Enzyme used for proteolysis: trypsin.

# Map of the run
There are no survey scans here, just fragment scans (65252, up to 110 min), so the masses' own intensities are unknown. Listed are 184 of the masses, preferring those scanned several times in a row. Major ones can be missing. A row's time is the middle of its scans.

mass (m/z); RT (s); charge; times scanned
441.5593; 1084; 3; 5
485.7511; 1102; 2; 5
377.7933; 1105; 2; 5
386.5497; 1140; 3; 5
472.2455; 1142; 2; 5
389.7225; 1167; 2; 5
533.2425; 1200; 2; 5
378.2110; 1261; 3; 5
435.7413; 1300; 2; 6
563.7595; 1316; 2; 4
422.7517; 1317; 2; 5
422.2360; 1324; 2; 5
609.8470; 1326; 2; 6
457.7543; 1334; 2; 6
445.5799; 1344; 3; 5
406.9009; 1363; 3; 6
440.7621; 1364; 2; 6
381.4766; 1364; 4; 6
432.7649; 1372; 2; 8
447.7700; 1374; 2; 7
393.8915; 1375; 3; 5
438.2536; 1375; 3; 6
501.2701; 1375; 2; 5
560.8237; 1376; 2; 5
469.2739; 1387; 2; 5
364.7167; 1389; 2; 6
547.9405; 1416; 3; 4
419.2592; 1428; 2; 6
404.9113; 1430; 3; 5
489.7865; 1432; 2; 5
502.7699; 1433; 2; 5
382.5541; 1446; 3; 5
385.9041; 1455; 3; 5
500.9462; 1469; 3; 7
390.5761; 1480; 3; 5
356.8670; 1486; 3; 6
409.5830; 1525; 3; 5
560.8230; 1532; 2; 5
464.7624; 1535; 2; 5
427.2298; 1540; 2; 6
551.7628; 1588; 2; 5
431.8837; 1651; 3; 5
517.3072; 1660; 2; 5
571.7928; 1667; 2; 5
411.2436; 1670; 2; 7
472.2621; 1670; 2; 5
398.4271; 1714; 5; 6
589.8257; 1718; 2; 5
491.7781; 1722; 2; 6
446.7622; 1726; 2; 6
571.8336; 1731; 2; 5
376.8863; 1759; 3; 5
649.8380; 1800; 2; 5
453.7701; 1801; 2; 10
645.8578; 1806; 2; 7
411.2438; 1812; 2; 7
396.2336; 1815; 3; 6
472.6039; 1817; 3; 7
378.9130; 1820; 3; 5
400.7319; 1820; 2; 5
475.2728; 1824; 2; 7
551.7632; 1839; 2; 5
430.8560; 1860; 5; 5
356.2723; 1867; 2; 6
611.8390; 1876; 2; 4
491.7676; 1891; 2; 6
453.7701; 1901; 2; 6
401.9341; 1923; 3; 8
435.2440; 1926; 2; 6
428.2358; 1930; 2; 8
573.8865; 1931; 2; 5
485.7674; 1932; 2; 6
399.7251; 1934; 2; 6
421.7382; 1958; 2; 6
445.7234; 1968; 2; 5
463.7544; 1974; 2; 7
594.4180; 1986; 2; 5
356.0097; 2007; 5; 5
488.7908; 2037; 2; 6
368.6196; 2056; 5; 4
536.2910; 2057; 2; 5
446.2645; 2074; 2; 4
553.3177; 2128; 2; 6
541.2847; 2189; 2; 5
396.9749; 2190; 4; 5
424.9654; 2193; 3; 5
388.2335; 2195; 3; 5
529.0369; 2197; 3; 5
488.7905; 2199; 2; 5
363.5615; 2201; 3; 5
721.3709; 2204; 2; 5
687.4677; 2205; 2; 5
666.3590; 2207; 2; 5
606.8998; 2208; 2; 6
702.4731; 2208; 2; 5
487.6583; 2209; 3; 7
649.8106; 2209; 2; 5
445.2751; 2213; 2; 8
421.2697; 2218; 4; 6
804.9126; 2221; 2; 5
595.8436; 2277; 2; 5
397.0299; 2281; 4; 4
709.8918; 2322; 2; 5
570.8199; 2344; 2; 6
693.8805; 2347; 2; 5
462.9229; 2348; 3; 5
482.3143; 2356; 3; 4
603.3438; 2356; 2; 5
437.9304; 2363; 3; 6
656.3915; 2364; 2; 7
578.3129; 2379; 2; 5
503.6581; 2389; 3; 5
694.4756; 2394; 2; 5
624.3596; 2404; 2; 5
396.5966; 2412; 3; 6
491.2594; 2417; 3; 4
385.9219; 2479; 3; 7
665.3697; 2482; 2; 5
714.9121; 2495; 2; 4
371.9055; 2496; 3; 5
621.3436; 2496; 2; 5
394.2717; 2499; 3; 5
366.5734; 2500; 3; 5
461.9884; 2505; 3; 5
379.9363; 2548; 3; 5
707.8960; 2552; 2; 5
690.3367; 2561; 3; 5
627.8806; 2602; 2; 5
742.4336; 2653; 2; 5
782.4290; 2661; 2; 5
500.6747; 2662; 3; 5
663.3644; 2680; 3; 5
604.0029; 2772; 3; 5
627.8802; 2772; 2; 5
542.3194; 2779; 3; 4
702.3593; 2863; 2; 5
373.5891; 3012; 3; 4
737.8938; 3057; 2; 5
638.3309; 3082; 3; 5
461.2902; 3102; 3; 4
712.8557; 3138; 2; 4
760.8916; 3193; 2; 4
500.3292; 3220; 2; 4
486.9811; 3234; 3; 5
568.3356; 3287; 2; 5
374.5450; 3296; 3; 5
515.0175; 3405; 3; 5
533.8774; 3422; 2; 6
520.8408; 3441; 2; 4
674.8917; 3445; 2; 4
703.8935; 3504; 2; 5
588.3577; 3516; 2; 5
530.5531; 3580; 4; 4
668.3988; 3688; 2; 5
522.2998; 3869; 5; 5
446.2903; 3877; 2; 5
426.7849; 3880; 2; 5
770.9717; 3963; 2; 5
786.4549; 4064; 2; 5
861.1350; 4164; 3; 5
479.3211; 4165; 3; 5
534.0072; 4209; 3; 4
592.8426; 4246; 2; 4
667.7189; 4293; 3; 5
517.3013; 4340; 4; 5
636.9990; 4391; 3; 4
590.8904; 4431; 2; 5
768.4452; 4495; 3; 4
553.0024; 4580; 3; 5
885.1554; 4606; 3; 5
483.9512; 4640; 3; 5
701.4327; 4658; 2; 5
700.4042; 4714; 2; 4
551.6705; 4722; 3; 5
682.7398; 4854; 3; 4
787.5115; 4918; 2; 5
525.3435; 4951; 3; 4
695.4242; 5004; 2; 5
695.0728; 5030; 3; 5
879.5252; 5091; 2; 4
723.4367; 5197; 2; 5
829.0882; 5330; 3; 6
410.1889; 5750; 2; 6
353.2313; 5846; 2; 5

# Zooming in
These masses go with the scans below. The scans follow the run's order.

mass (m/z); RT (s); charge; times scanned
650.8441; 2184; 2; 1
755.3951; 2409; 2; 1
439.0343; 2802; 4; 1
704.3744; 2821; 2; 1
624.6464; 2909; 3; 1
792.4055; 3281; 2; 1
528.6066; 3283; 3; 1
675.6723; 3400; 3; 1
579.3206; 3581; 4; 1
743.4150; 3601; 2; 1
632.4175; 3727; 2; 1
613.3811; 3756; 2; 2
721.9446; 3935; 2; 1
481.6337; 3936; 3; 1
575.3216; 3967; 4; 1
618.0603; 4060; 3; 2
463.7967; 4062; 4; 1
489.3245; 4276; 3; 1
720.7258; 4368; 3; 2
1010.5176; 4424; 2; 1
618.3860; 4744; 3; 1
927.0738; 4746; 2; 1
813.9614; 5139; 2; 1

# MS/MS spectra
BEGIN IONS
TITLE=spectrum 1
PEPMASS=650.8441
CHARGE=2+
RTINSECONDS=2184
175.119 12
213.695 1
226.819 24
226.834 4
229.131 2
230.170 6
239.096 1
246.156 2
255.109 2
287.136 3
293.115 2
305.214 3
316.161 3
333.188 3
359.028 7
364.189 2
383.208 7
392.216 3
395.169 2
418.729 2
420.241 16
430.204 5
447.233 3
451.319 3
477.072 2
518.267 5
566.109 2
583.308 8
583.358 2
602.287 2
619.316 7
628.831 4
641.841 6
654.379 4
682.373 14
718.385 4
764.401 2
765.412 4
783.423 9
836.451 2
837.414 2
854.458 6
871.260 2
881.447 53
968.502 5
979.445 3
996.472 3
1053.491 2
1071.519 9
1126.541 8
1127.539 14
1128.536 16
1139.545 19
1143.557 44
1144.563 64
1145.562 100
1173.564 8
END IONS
Rank 1: (tmtpro)-DYVTANSAR [firm, 99%]
Peak annotations:
y1: 175.12
y2-NH3: 229.13
y2: 246.16
internal TAN: 287.14
intact tag: 305.21
y3-NH3: 316.16
y3: 333.19
internal YVT: 364.19
b1: 420.24
y4-NH3: 430.20
y4: 447.23
y5: 518.27
b2: 583.31
y6-NH3: 602.29
y6: 619.32
precursor-H2O++: 641.84
a3: 654.38
b3: 682.37
y7: 718.39
b4-H2O: 765.41
b4: 783.42
b5-H2O: 836.45
b5: 854.46
y8: 881.45
b6: 968.50

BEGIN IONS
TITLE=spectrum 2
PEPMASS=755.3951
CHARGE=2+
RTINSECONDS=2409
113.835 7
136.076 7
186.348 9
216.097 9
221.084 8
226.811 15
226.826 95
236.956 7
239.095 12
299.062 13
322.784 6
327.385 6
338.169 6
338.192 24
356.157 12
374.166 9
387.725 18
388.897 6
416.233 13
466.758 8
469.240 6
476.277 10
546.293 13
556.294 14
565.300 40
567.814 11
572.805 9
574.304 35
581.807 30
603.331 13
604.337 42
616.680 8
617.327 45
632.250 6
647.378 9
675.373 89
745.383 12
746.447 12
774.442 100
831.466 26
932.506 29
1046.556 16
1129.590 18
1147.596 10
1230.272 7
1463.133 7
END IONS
Rank 1: (tmtpro)-NGQAVGTNTIGSS [firm, 99%]
Peak annotations:
internal GTNT: 374.17
b2: 476.28
b3: 604.34
a4: 647.38
b4: 675.37
a5: 746.45
b5: 774.44
b6: 831.47
b7: 932.51
b8: 1046.56
b9-H2O: 1129.59
b9: 1147.60

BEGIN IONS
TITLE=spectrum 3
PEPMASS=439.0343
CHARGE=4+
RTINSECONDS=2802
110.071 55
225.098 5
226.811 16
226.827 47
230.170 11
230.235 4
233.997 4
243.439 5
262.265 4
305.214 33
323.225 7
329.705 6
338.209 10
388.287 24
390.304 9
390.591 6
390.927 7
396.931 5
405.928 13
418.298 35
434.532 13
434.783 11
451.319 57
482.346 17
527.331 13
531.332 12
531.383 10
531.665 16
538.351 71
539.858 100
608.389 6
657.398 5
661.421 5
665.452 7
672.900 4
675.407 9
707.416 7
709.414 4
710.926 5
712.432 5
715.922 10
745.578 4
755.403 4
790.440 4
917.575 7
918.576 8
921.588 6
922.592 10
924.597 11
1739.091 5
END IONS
Rank 1: (tmtpro)-ILK(tmtpro)DHSK(tmtpro) [firm, 99%]
Peak annotations:
Imm-H: 110.07
internal HS: 225.10
intact tag: 305.21
y3++: 338.21
a1: 390.30
b5+++: 405.93
b1: 418.30
precursor-H2O++++: 434.53
precursor-H2O++++ isotope: 434.78
y1: 451.32
b3++: 482.35
b2: 531.38
y2: 538.35
b4++: 539.86
b5++: 608.39
y3-H2O: 657.40
internal LK(tmtpro)D: 661.42
y3: 675.41
y4: 790.44

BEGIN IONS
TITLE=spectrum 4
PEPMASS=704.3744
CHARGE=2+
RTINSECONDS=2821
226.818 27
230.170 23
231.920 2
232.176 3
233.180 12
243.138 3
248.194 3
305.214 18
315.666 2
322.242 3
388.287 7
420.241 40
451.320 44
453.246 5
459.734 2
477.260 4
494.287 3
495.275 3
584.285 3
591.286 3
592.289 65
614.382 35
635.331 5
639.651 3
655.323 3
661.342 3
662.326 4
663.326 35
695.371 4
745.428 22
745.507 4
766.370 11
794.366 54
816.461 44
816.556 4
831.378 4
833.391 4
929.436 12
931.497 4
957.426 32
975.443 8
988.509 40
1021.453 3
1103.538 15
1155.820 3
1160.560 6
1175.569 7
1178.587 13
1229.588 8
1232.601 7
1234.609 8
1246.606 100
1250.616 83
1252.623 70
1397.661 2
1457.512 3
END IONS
Rank 1: (tmtpro)-DGDAMYK(tmtpro) [firm, 99%]
Peak annotations:
intact tag: 305.21
b1: 420.24
y1: 451.32
b2: 477.26
b3: 592.29
y2: 614.38
a4: 635.33
b4: 663.33
precursor-H2O++: 695.37
y3: 745.43
a5: 766.37
b5: 794.37
y4: 816.46
a6: 929.44
b6: 957.43
y6: 988.51

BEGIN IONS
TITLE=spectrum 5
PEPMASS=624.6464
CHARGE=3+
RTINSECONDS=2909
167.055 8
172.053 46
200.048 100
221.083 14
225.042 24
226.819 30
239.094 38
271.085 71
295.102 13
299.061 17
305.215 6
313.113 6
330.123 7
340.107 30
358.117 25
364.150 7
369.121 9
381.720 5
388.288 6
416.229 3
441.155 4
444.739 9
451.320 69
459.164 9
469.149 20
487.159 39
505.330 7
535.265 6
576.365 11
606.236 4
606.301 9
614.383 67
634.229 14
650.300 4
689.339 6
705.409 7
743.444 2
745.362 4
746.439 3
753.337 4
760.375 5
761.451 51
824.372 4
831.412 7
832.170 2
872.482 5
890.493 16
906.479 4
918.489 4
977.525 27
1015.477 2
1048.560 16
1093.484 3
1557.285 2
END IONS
Rank 1: (tmtpro)-TVAEGSGAAAM(ox)AAAMSR [good, 90%]
Peak annotations:
intact tag: 305.22
b2: 505.33
y5: 535.27
b3: 576.37
y6: 606.30
y7-CH4SO: 689.34
b4: 705.41
y7: 753.34
y8-CH4SO: 760.38
y8: 824.37
y9-CH4SO: 831.41
b7: 906.48
b8: 977.53
b9: 1048.56
y12-NH3: 1093.48

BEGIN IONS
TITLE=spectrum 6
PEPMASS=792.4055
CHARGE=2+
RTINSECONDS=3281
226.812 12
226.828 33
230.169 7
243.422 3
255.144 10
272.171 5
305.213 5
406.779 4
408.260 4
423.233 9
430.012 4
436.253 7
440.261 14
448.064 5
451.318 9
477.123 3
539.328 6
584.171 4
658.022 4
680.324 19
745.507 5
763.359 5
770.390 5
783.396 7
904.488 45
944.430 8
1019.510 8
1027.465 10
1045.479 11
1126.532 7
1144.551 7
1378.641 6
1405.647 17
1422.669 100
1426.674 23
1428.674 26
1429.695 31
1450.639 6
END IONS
Rank 1: (tmtpro)-MEDTYTVPAPR [firm, 99%]
Peak annotations:
y2-NH3: 255.14
y2: 272.17
intact tag: 305.21
a1: 408.26
y4-NH3: 423.23
b1: 436.25
y4: 440.26
y5: 539.33
b3: 680.32
b4-H2O: 763.36
precursor-H2O++: 783.40
y8: 904.49
b5: 944.43
y9: 1019.51
b6-H2O: 1027.47
b6: 1045.48
b7-H2O: 1126.53
b7: 1144.55

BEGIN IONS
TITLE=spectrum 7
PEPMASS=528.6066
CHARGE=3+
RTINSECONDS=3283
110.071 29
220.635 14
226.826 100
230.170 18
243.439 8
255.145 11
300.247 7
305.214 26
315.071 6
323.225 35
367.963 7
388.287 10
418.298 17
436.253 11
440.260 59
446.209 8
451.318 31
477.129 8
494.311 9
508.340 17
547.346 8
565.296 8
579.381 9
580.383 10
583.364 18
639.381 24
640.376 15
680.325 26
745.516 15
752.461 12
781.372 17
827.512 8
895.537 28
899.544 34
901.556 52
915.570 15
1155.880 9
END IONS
The same neutral mass as scan 6, at another charge and at about the same time. The peaks in common include that scan's b1, b3 and y4.
Rank 1: (tmtpro)-MEDTYTVPAPR [firm, 99%]
Peak annotations:
y4++: 220.64
y2-NH3: 255.15
intact tag: 305.21
b1: 436.25
y4: 440.26
b2: 565.30
y6: 640.38
b3: 680.33
b4: 781.37

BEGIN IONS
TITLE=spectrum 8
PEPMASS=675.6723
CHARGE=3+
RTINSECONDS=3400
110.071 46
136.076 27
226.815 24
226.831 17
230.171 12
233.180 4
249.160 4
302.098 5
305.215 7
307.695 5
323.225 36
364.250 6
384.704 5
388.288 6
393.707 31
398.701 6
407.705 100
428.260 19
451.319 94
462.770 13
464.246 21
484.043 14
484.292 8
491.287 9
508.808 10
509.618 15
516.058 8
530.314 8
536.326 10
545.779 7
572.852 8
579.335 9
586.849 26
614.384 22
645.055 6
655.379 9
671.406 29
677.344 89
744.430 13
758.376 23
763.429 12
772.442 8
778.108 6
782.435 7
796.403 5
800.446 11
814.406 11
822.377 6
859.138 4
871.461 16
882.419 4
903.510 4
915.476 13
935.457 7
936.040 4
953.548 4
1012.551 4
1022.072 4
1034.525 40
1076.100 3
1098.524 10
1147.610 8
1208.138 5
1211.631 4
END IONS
Rank 1: (tmtpro)-DAADHIYLSQDLGM(ox)R [good, 90%]
Peak annotations:
Imm-H: 110.07
Imm-Y: 136.08
intact tag: 305.22
b5-H2O++: 398.70
b5++: 407.71
y4-CH4SO: 428.26
b6++: 464.25
b2: 491.29
b7++: 545.78
b4: 677.34
b11-H2O++: 758.38
b5-H2O: 796.40
b5: 814.41
y7: 822.38
y8-CH4SO: 871.46
y8: 935.46
y9-CH4SO: 1034.53
y9: 1098.52
y10-CH4SO: 1147.61
y10: 1211.63

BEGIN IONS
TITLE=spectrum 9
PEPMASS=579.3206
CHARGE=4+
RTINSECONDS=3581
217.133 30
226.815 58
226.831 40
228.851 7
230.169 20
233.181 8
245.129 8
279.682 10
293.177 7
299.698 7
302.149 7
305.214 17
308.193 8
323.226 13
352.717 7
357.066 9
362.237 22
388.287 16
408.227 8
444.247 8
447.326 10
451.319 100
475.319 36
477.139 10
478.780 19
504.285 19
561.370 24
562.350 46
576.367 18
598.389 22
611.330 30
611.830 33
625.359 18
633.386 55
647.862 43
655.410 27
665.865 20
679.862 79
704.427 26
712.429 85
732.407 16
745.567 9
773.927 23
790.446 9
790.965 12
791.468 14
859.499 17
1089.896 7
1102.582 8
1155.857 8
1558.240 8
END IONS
Rank 1: (tmtpro)-GITGAM(ox)VDRHPFGGFK(tmtpro) [firm, 99%]
Peak annotations:
internal PF-CO: 217.13
internal PF: 245.13
y2++: 299.70
internal PFG: 302.15
intact tag: 305.21
b1: 362.24
a2: 447.33
y1: 451.32
b2: 475.32
y6++: 478.78
b3: 576.37
y2: 598.39
b9++: 611.33
b9++ isotope: 611.83
y8++: 625.36
b4: 633.39
y3: 655.41
b10++: 679.86
b5: 704.43
y4: 712.43
y10++: 732.41
y5: 859.50

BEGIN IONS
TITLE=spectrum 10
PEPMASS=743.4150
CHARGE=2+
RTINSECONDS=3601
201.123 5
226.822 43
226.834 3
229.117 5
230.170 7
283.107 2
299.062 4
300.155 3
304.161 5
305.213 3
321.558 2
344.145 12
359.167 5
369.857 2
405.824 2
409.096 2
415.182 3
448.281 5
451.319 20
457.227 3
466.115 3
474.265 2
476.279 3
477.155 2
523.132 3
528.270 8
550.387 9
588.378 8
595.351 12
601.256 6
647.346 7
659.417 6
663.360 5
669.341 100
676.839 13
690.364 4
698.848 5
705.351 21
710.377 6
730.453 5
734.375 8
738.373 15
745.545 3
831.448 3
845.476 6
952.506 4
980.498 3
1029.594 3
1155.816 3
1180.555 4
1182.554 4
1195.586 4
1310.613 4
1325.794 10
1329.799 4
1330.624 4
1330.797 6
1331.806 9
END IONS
Rank 1: DIDLALDAAHK(tmtpro) [firm, 99%]
Peak annotations:
a2: 201.12
b2: 229.12
internal DLA: 300.16
intact tag: 305.21
b3: 344.15
y1: 451.32
b4: 457.23
b5: 528.27
y2: 588.38
y3: 659.42
y4: 730.45
b7-H2O: 738.37
y5: 845.48
y7: 1029.59

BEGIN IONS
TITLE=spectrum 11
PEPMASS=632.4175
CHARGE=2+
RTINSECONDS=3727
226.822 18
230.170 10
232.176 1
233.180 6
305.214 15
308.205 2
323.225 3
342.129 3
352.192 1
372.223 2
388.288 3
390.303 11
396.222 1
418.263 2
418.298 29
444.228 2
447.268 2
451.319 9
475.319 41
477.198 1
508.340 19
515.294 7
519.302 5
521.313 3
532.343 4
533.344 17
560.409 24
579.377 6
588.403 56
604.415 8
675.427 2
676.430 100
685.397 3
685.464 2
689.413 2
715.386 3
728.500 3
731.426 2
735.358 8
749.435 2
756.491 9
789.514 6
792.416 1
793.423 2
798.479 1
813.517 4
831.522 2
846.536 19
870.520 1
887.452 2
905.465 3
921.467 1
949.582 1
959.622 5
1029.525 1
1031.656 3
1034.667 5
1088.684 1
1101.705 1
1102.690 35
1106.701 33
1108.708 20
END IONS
Rank 1: (tmtpro)-LGLPAGK(tmtpro) [firm, 99%]
Peak annotations:
intact tag: 305.21
a1: 390.30
b1: 418.30
y1: 451.32
b2: 475.32
y2: 508.34
a3: 560.41
y3: 579.38
b3: 588.40
y4: 676.43
a5: 728.50
b5: 756.49
y5: 789.51
b6: 813.52
y6: 846.54

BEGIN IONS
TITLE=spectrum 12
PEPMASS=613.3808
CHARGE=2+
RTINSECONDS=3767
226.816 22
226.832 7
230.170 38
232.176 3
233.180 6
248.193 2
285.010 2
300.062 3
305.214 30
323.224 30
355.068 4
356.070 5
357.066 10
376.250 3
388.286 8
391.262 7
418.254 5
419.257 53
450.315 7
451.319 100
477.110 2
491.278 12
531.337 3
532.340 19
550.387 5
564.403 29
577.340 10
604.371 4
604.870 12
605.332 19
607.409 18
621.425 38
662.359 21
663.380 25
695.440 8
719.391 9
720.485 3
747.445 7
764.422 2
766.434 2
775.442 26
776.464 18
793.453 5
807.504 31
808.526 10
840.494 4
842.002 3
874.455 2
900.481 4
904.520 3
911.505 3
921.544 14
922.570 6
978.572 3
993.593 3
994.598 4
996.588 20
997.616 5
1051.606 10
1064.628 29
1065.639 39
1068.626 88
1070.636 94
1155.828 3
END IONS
Rank 1: unidentified

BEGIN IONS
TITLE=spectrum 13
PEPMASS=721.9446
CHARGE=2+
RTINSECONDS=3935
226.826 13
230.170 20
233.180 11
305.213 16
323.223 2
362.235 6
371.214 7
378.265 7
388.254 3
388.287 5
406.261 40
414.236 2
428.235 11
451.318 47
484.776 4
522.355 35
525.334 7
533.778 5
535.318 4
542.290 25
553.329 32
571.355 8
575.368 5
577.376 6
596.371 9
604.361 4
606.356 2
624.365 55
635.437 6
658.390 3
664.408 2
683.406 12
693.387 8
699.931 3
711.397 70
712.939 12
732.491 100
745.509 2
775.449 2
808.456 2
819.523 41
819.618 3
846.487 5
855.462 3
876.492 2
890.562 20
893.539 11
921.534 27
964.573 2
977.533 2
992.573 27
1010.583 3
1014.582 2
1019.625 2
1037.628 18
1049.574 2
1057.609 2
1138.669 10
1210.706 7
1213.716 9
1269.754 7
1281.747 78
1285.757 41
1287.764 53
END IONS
Rank 1: (tmtpro)-TFASPLAK(tmtpro) [firm, 99%]
Peak annotations:
intact tag: 305.21
a1: 378.27
b1: 406.26
y1: 451.32
y2: 522.36
a2: 525.33
b2-H2O: 535.32
b2: 553.33
a3: 596.37
b3-H2O: 606.36
b3: 624.37
y3: 635.44
a4: 683.41
b4-H2O: 693.39
b4: 711.40
precursor-H2O++: 712.94
y4: 732.49
b5: 808.46
y5: 819.52
y6: 890.56
a6: 893.54
b6: 921.53
a7: 964.57
b7: 992.57
y7-H2O: 1019.63
y7: 1037.63

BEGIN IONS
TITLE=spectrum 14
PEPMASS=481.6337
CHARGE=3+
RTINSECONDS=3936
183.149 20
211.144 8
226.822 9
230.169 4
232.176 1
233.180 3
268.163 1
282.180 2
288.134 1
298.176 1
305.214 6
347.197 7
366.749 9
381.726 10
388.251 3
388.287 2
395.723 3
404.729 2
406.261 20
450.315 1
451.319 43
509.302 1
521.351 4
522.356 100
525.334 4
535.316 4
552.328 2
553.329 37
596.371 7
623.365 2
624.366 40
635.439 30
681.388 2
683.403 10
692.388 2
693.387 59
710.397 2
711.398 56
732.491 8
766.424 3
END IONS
The same neutral mass as scan 13, in a different charge state and at about the same time. The peaks in common include that scan's b1, b2, b3, b4, y1, y2, y3 and y4.
Rank 1: (tmtpro)-TFASPLAK(tmtpro) [firm, 99%]
Peak annotations:
internal PL-CO: 183.15
internal PL: 211.14
internal PLA: 282.18
internal SPL: 298.18
intact tag: 305.21
y4++: 366.75
b1: 406.26
y1: 451.32
y2: 522.36
a2: 525.33
b2-H2O: 535.32
b2: 553.33
a3: 596.37
b3: 624.37
y3: 635.44
a4: 683.40
b4-H2O: 693.39
b4: 711.40
y4: 732.49

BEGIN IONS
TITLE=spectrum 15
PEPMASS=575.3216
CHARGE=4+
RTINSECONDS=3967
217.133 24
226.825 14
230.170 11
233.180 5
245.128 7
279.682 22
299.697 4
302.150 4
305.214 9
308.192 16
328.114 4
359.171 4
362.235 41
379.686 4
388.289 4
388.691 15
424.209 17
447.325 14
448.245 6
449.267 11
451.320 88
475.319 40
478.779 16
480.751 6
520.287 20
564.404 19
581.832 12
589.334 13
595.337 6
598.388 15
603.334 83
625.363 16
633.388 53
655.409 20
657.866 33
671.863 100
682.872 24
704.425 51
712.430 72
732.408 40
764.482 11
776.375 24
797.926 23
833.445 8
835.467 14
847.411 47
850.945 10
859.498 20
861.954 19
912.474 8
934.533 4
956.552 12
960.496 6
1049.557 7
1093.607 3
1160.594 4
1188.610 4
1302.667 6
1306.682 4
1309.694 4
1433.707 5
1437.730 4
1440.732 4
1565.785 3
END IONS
Compared with scan 9, the neutral mass is about 16.00 Da lighter. Recurring here: that scan's y2, y2++, y3, y4, y5, y6++, y8++ and y10++. Shifted by that mass, divided by the ion's charge: scan 9's b9++ to 603.33, b10++ to 671.86.
Rank 1: (tmtpro)-GITGAMVDRHPFGGFK(tmtpro) [firm, 99%]
Peak annotations:
internal PF-CO: 217.13
internal PF: 245.13
y2++: 299.70
internal PFG: 302.15
intact tag: 305.21
internal PFGG: 359.17
b1: 362.24
a2: 447.33
b10+++: 448.25
y1: 451.32
b2: 475.32
y6++: 478.78
y2: 598.39
b9++: 603.33
y8++: 625.36
b4: 633.39
y3: 655.41
b10++: 671.86
y9++: 682.87
b5: 704.43
y4: 712.43
y10++: 732.41
y11++: 797.93
y12++: 833.45
b6: 835.47
b14++: 850.95
y5: 859.50
y13++: 861.95
y14++: 912.47
b7: 934.53
y6: 956.55
b8: 1049.56
y7: 1093.61

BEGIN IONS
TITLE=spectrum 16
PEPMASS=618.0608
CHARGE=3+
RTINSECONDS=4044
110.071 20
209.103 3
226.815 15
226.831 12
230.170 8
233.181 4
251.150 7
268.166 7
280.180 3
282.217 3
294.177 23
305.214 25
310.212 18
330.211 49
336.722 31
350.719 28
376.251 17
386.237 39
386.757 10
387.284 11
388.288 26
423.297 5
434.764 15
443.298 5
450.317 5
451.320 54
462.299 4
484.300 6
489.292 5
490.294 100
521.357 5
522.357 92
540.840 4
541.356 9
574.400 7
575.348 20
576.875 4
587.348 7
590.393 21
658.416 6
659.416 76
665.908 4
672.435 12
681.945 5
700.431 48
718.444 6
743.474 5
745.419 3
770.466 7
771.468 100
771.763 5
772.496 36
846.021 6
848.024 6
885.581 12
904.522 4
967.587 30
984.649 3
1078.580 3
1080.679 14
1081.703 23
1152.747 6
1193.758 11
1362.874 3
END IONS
Rank 1: (tmtpro)-ANPIAPVIIHAK(tmtpro) [firm, 99%]
Peak annotations:
Imm-H: 110.07
internal HA: 209.10
internal IH: 251.15
internal APV: 268.17
intact tag: 305.21
internal PVI: 310.21
y3++: 330.21
b1: 376.25
y4++: 386.76
internal PVII: 423.30
y5++: 443.30
y1: 451.32
a2: 462.30
b2: 490.29
y2: 522.36
y7++: 541.36
y8++: 576.88
b3: 587.35
y3: 659.42
b10++: 665.91
a4: 672.44
y10++: 681.95
b4: 700.43
a5: 743.47
b5: 771.47
y4: 772.50
y5: 885.58
b7: 967.59
y6: 984.65
b8: 1080.68
y7: 1081.70
y8: 1152.75
b9: 1193.76
y10: 1362.87

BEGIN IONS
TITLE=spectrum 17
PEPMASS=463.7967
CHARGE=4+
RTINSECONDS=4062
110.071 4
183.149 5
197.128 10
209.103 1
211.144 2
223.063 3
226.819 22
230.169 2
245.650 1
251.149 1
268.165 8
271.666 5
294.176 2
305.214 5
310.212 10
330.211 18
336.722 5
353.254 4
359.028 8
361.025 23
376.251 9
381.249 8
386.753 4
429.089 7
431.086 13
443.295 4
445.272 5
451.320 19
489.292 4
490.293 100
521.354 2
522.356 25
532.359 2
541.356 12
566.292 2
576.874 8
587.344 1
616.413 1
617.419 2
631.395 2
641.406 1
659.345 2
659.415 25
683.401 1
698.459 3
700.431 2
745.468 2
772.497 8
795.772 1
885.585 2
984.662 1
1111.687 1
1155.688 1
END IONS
Same neutral mass as scan 16, at another charge and at about the same time. The peaks in common include that scan's y3, y3++, y4, y4++, y5, y5++, y7++ and y8++.
Rank 1: (tmtpro)-ANPIAPVIIHAK(tmtpro) [firm, 99%]
Peak annotations:
Imm-H: 110.07
internal PI-CO: 183.15
internal PV: 197.13
internal HA: 209.10
internal PI: 211.14
internal IH: 251.15
internal APV: 268.17
intact tag: 305.21
internal PVI: 310.21
y3++: 330.21
b1: 376.25
internal IAPV: 381.25
y4++: 386.75
y5++: 443.30
y1: 451.32
b2: 490.29
y2: 522.36
y7++: 541.36
y8++: 576.87
b3: 587.34
internal PVIIHA: 631.40
y3-H2O: 641.41
y3: 659.42
b4-NH3: 683.40
b4: 700.43
y4: 772.50
y5: 885.59

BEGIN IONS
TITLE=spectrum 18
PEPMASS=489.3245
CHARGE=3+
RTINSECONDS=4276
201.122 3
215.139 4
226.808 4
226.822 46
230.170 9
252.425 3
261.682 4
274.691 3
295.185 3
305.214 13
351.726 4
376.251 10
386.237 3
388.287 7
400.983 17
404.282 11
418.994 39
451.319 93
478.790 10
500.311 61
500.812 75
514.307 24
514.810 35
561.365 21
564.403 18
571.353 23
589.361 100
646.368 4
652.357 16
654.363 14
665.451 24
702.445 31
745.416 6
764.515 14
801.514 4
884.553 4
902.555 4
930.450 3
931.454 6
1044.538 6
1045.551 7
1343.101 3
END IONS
Rank 1: (tmtpro)-ANVIVTLK(tmtpro) [firm, 99%]
Peak annotations:
internal VT: 201.12
internal TL: 215.14
intact tag: 305.21
b1: 376.25
y1: 451.32
a3: 561.37
y2: 564.40
b3-H2O: 571.35
b3: 589.36
y3: 665.45
b4: 702.45
y4: 764.52
b5: 801.51
b6-H2O: 884.55
b6: 902.56

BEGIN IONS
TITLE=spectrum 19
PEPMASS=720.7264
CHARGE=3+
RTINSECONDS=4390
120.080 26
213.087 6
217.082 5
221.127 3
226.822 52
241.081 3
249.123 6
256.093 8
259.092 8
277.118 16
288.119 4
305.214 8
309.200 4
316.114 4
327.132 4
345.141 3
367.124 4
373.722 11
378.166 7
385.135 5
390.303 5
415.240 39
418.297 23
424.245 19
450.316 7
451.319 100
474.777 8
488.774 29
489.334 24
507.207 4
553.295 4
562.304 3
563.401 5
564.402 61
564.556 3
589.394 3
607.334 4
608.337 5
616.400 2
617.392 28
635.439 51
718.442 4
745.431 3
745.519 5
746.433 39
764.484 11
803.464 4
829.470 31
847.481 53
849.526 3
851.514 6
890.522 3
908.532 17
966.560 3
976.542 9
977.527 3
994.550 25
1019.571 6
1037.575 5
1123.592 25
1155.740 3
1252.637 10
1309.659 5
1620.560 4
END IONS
Rank 1: (tmtpro)-IAQETFEEGSEALK(tmtpro) [firm, 99%]
Peak annotations:
Imm-F: 120.08
internal SE: 217.08
internal TF-CO: 221.13
internal EE-H2O: 241.08
internal TF: 249.12
internal EE: 259.09
internal FE: 277.12
internal SEA: 288.12
intact tag: 305.21
internal EEG: 316.11
internal GSEA: 345.14
internal ETF: 378.17
a1: 390.30
b1: 418.30
y1: 451.32
b2: 489.33
internal ETFE: 507.21
y2: 564.40
a3: 589.39
b3: 617.39
y3: 635.44
a4: 718.44
b4: 746.43
y4: 764.48
b5-H2O: 829.47
b5: 847.48
y5: 851.51
y6-H2O: 890.52
y6: 908.53
a6: 966.56
b6-H2O: 976.54
b6-NH3: 977.53
b6: 994.55
y7-H2O: 1019.57
y7: 1037.58
b7: 1123.59
b8: 1252.64
b9: 1309.66

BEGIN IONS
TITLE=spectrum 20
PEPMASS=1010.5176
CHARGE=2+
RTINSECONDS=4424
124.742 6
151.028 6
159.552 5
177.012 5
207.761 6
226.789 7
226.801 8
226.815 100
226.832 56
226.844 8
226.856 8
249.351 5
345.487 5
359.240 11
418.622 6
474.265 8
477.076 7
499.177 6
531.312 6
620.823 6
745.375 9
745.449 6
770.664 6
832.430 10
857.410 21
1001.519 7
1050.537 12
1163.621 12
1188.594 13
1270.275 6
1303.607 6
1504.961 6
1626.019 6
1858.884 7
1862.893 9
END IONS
Rank 1: (tmtpro)-PESVDFAIPGNDDAIR [good, 90%]
Peak annotations:
y3: 359.24
y4: 474.27
internal PGNDD: 499.18
b2: 531.31
y14++: 745.38
b5: 832.43
y8: 857.41
precursor-H2O++: 1001.52
b7: 1050.54
b8: 1163.62
y11: 1188.59
y12: 1303.61

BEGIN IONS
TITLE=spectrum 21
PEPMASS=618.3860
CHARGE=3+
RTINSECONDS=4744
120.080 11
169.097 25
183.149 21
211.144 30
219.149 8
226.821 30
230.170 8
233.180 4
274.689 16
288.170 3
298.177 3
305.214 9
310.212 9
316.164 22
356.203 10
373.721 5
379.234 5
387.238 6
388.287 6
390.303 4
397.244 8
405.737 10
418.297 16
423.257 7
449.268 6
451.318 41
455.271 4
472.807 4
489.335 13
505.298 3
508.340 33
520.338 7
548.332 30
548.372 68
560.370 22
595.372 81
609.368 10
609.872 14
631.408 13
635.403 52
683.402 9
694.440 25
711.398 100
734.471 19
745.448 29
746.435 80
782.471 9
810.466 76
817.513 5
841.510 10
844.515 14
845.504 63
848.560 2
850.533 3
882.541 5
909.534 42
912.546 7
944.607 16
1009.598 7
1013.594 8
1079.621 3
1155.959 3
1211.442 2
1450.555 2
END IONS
Rank 1: (tmtpro)-SGVYVVPLVSPK(tmtpro) [firm, 99%]
Peak annotations:
internal PL-CO: 183.15
internal PL: 211.14
y2++: 274.69
intact tag: 305.21
internal VPL: 310.21
internal PLVS: 397.24
b2: 449.27
y1: 451.32
y6++: 472.81
a3: 520.34
b3: 548.33
y2: 548.37
y3: 635.40
a4: 683.40
b4: 711.40
y4: 734.47
a5: 782.47
b5: 810.47
b6: 909.53
y6: 944.61
Likely interfering peptide: (tmtpro)-IAAANVPAFVSGK(tmtpro)/3 at m/z 618.38, with b2 489.34, y2 508.34, b3 560.37, y3 595.37, b4 631.41, y4 694.44, b5 745.45, y5 841.51, b6 844.52, y6 912.55, y7 1009.60

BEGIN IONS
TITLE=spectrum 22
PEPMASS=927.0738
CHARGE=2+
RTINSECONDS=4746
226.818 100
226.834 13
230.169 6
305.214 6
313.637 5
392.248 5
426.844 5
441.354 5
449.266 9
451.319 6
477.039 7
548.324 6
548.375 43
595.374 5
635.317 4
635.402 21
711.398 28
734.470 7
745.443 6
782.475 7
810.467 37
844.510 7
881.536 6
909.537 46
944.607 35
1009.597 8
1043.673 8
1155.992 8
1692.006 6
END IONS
The same neutral mass as scan 21, in a different charge state and at about the same time. Shared peaks include that scan's b4, b5, b6, y1, y2, y3, y4 and y6.
Rank 1: (tmtpro)-SGVYVVPLVSPK(tmtpro) [firm, 99%]
Peak annotations:
intact tag: 305.21
b1: 392.25
b2: 449.27
y1: 451.32
y2: 548.38
y3: 635.40
b4: 711.40
y4: 734.47
a5: 782.48
b5: 810.47
a6: 881.54
b6: 909.54
y6: 944.61
y7: 1043.67

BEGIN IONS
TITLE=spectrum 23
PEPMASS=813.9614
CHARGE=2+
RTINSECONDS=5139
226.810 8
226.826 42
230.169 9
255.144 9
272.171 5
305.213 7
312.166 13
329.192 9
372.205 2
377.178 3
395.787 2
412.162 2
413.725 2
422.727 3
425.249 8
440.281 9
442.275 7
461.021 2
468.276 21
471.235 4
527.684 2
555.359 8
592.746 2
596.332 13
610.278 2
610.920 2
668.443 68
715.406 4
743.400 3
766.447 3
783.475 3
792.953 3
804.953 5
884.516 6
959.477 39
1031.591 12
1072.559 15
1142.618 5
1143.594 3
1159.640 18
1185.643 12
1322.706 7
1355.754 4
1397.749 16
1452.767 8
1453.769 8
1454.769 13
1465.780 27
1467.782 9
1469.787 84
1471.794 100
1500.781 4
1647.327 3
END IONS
Rank 1: (tmtpro)-YQFTDILLGPR [firm, 99%]
Peak annotations:
y2-NH3: 255.14
y2: 272.17
intact tag: 305.21
y3-NH3: 312.17
y3: 329.19
internal QFT: 377.18
y4-NH3: 425.25
a1: 440.28
y4: 442.28
b1: 468.28
y5: 555.36
b2: 596.33
y6: 668.44
a3: 715.41
b3: 743.40
y7-NH3: 766.45
y7: 783.48
precursor-H2O++: 804.95
y8: 884.52
b5: 959.48
y9: 1031.59
b6: 1072.56
y10-NH3: 1142.62
y10: 1159.64
b7: 1185.64
b9: 1355.75

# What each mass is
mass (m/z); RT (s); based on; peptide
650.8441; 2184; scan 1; (tmtpro)-DYVTANSAR
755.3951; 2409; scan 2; (tmtpro)-NGQAVGTNTIGSS
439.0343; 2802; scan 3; (tmtpro)-ILK(tmtpro)DHSK(tmtpro)
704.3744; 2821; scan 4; (tmtpro)-DGDAMYK(tmtpro)
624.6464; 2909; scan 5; (tmtpro)-TVAEGSGAAAM(ox)AAAMSR
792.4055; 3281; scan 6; (tmtpro)-MEDTYTVPAPR
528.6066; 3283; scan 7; (tmtpro)-MEDTYTVPAPR
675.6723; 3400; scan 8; (tmtpro)-DAADHIYLSQDLGM(ox)R
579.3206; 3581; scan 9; (tmtpro)-GITGAM(ox)VDRHPFGGFK(tmtpro)
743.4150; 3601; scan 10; DIDLALDAAHK(tmtpro)
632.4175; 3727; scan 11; (tmtpro)-LGLPAGK(tmtpro)
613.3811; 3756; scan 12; unknown
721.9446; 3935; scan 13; (tmtpro)-TFASPLAK(tmtpro)
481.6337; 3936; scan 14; (tmtpro)-TFASPLAK(tmtpro)
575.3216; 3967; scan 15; (tmtpro)-GITGAMVDRHPFGGFK(tmtpro)
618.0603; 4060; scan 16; (tmtpro)-ANPIAPVIIHAK(tmtpro)
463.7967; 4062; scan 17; (tmtpro)-ANPIAPVIIHAK(tmtpro)
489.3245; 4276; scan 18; (tmtpro)-ANVIVTLK(tmtpro)
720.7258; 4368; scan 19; (tmtpro)-IAQETFEEGSEALK(tmtpro)
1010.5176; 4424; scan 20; (tmtpro)-PESVDFAIPGNDDAIR
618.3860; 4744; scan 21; (tmtpro)-SGVYVVPLVSPK(tmtpro)
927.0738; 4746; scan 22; (tmtpro)-SGVYVVPLVSPK(tmtpro)
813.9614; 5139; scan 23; (tmtpro)-YQFTDILLGPR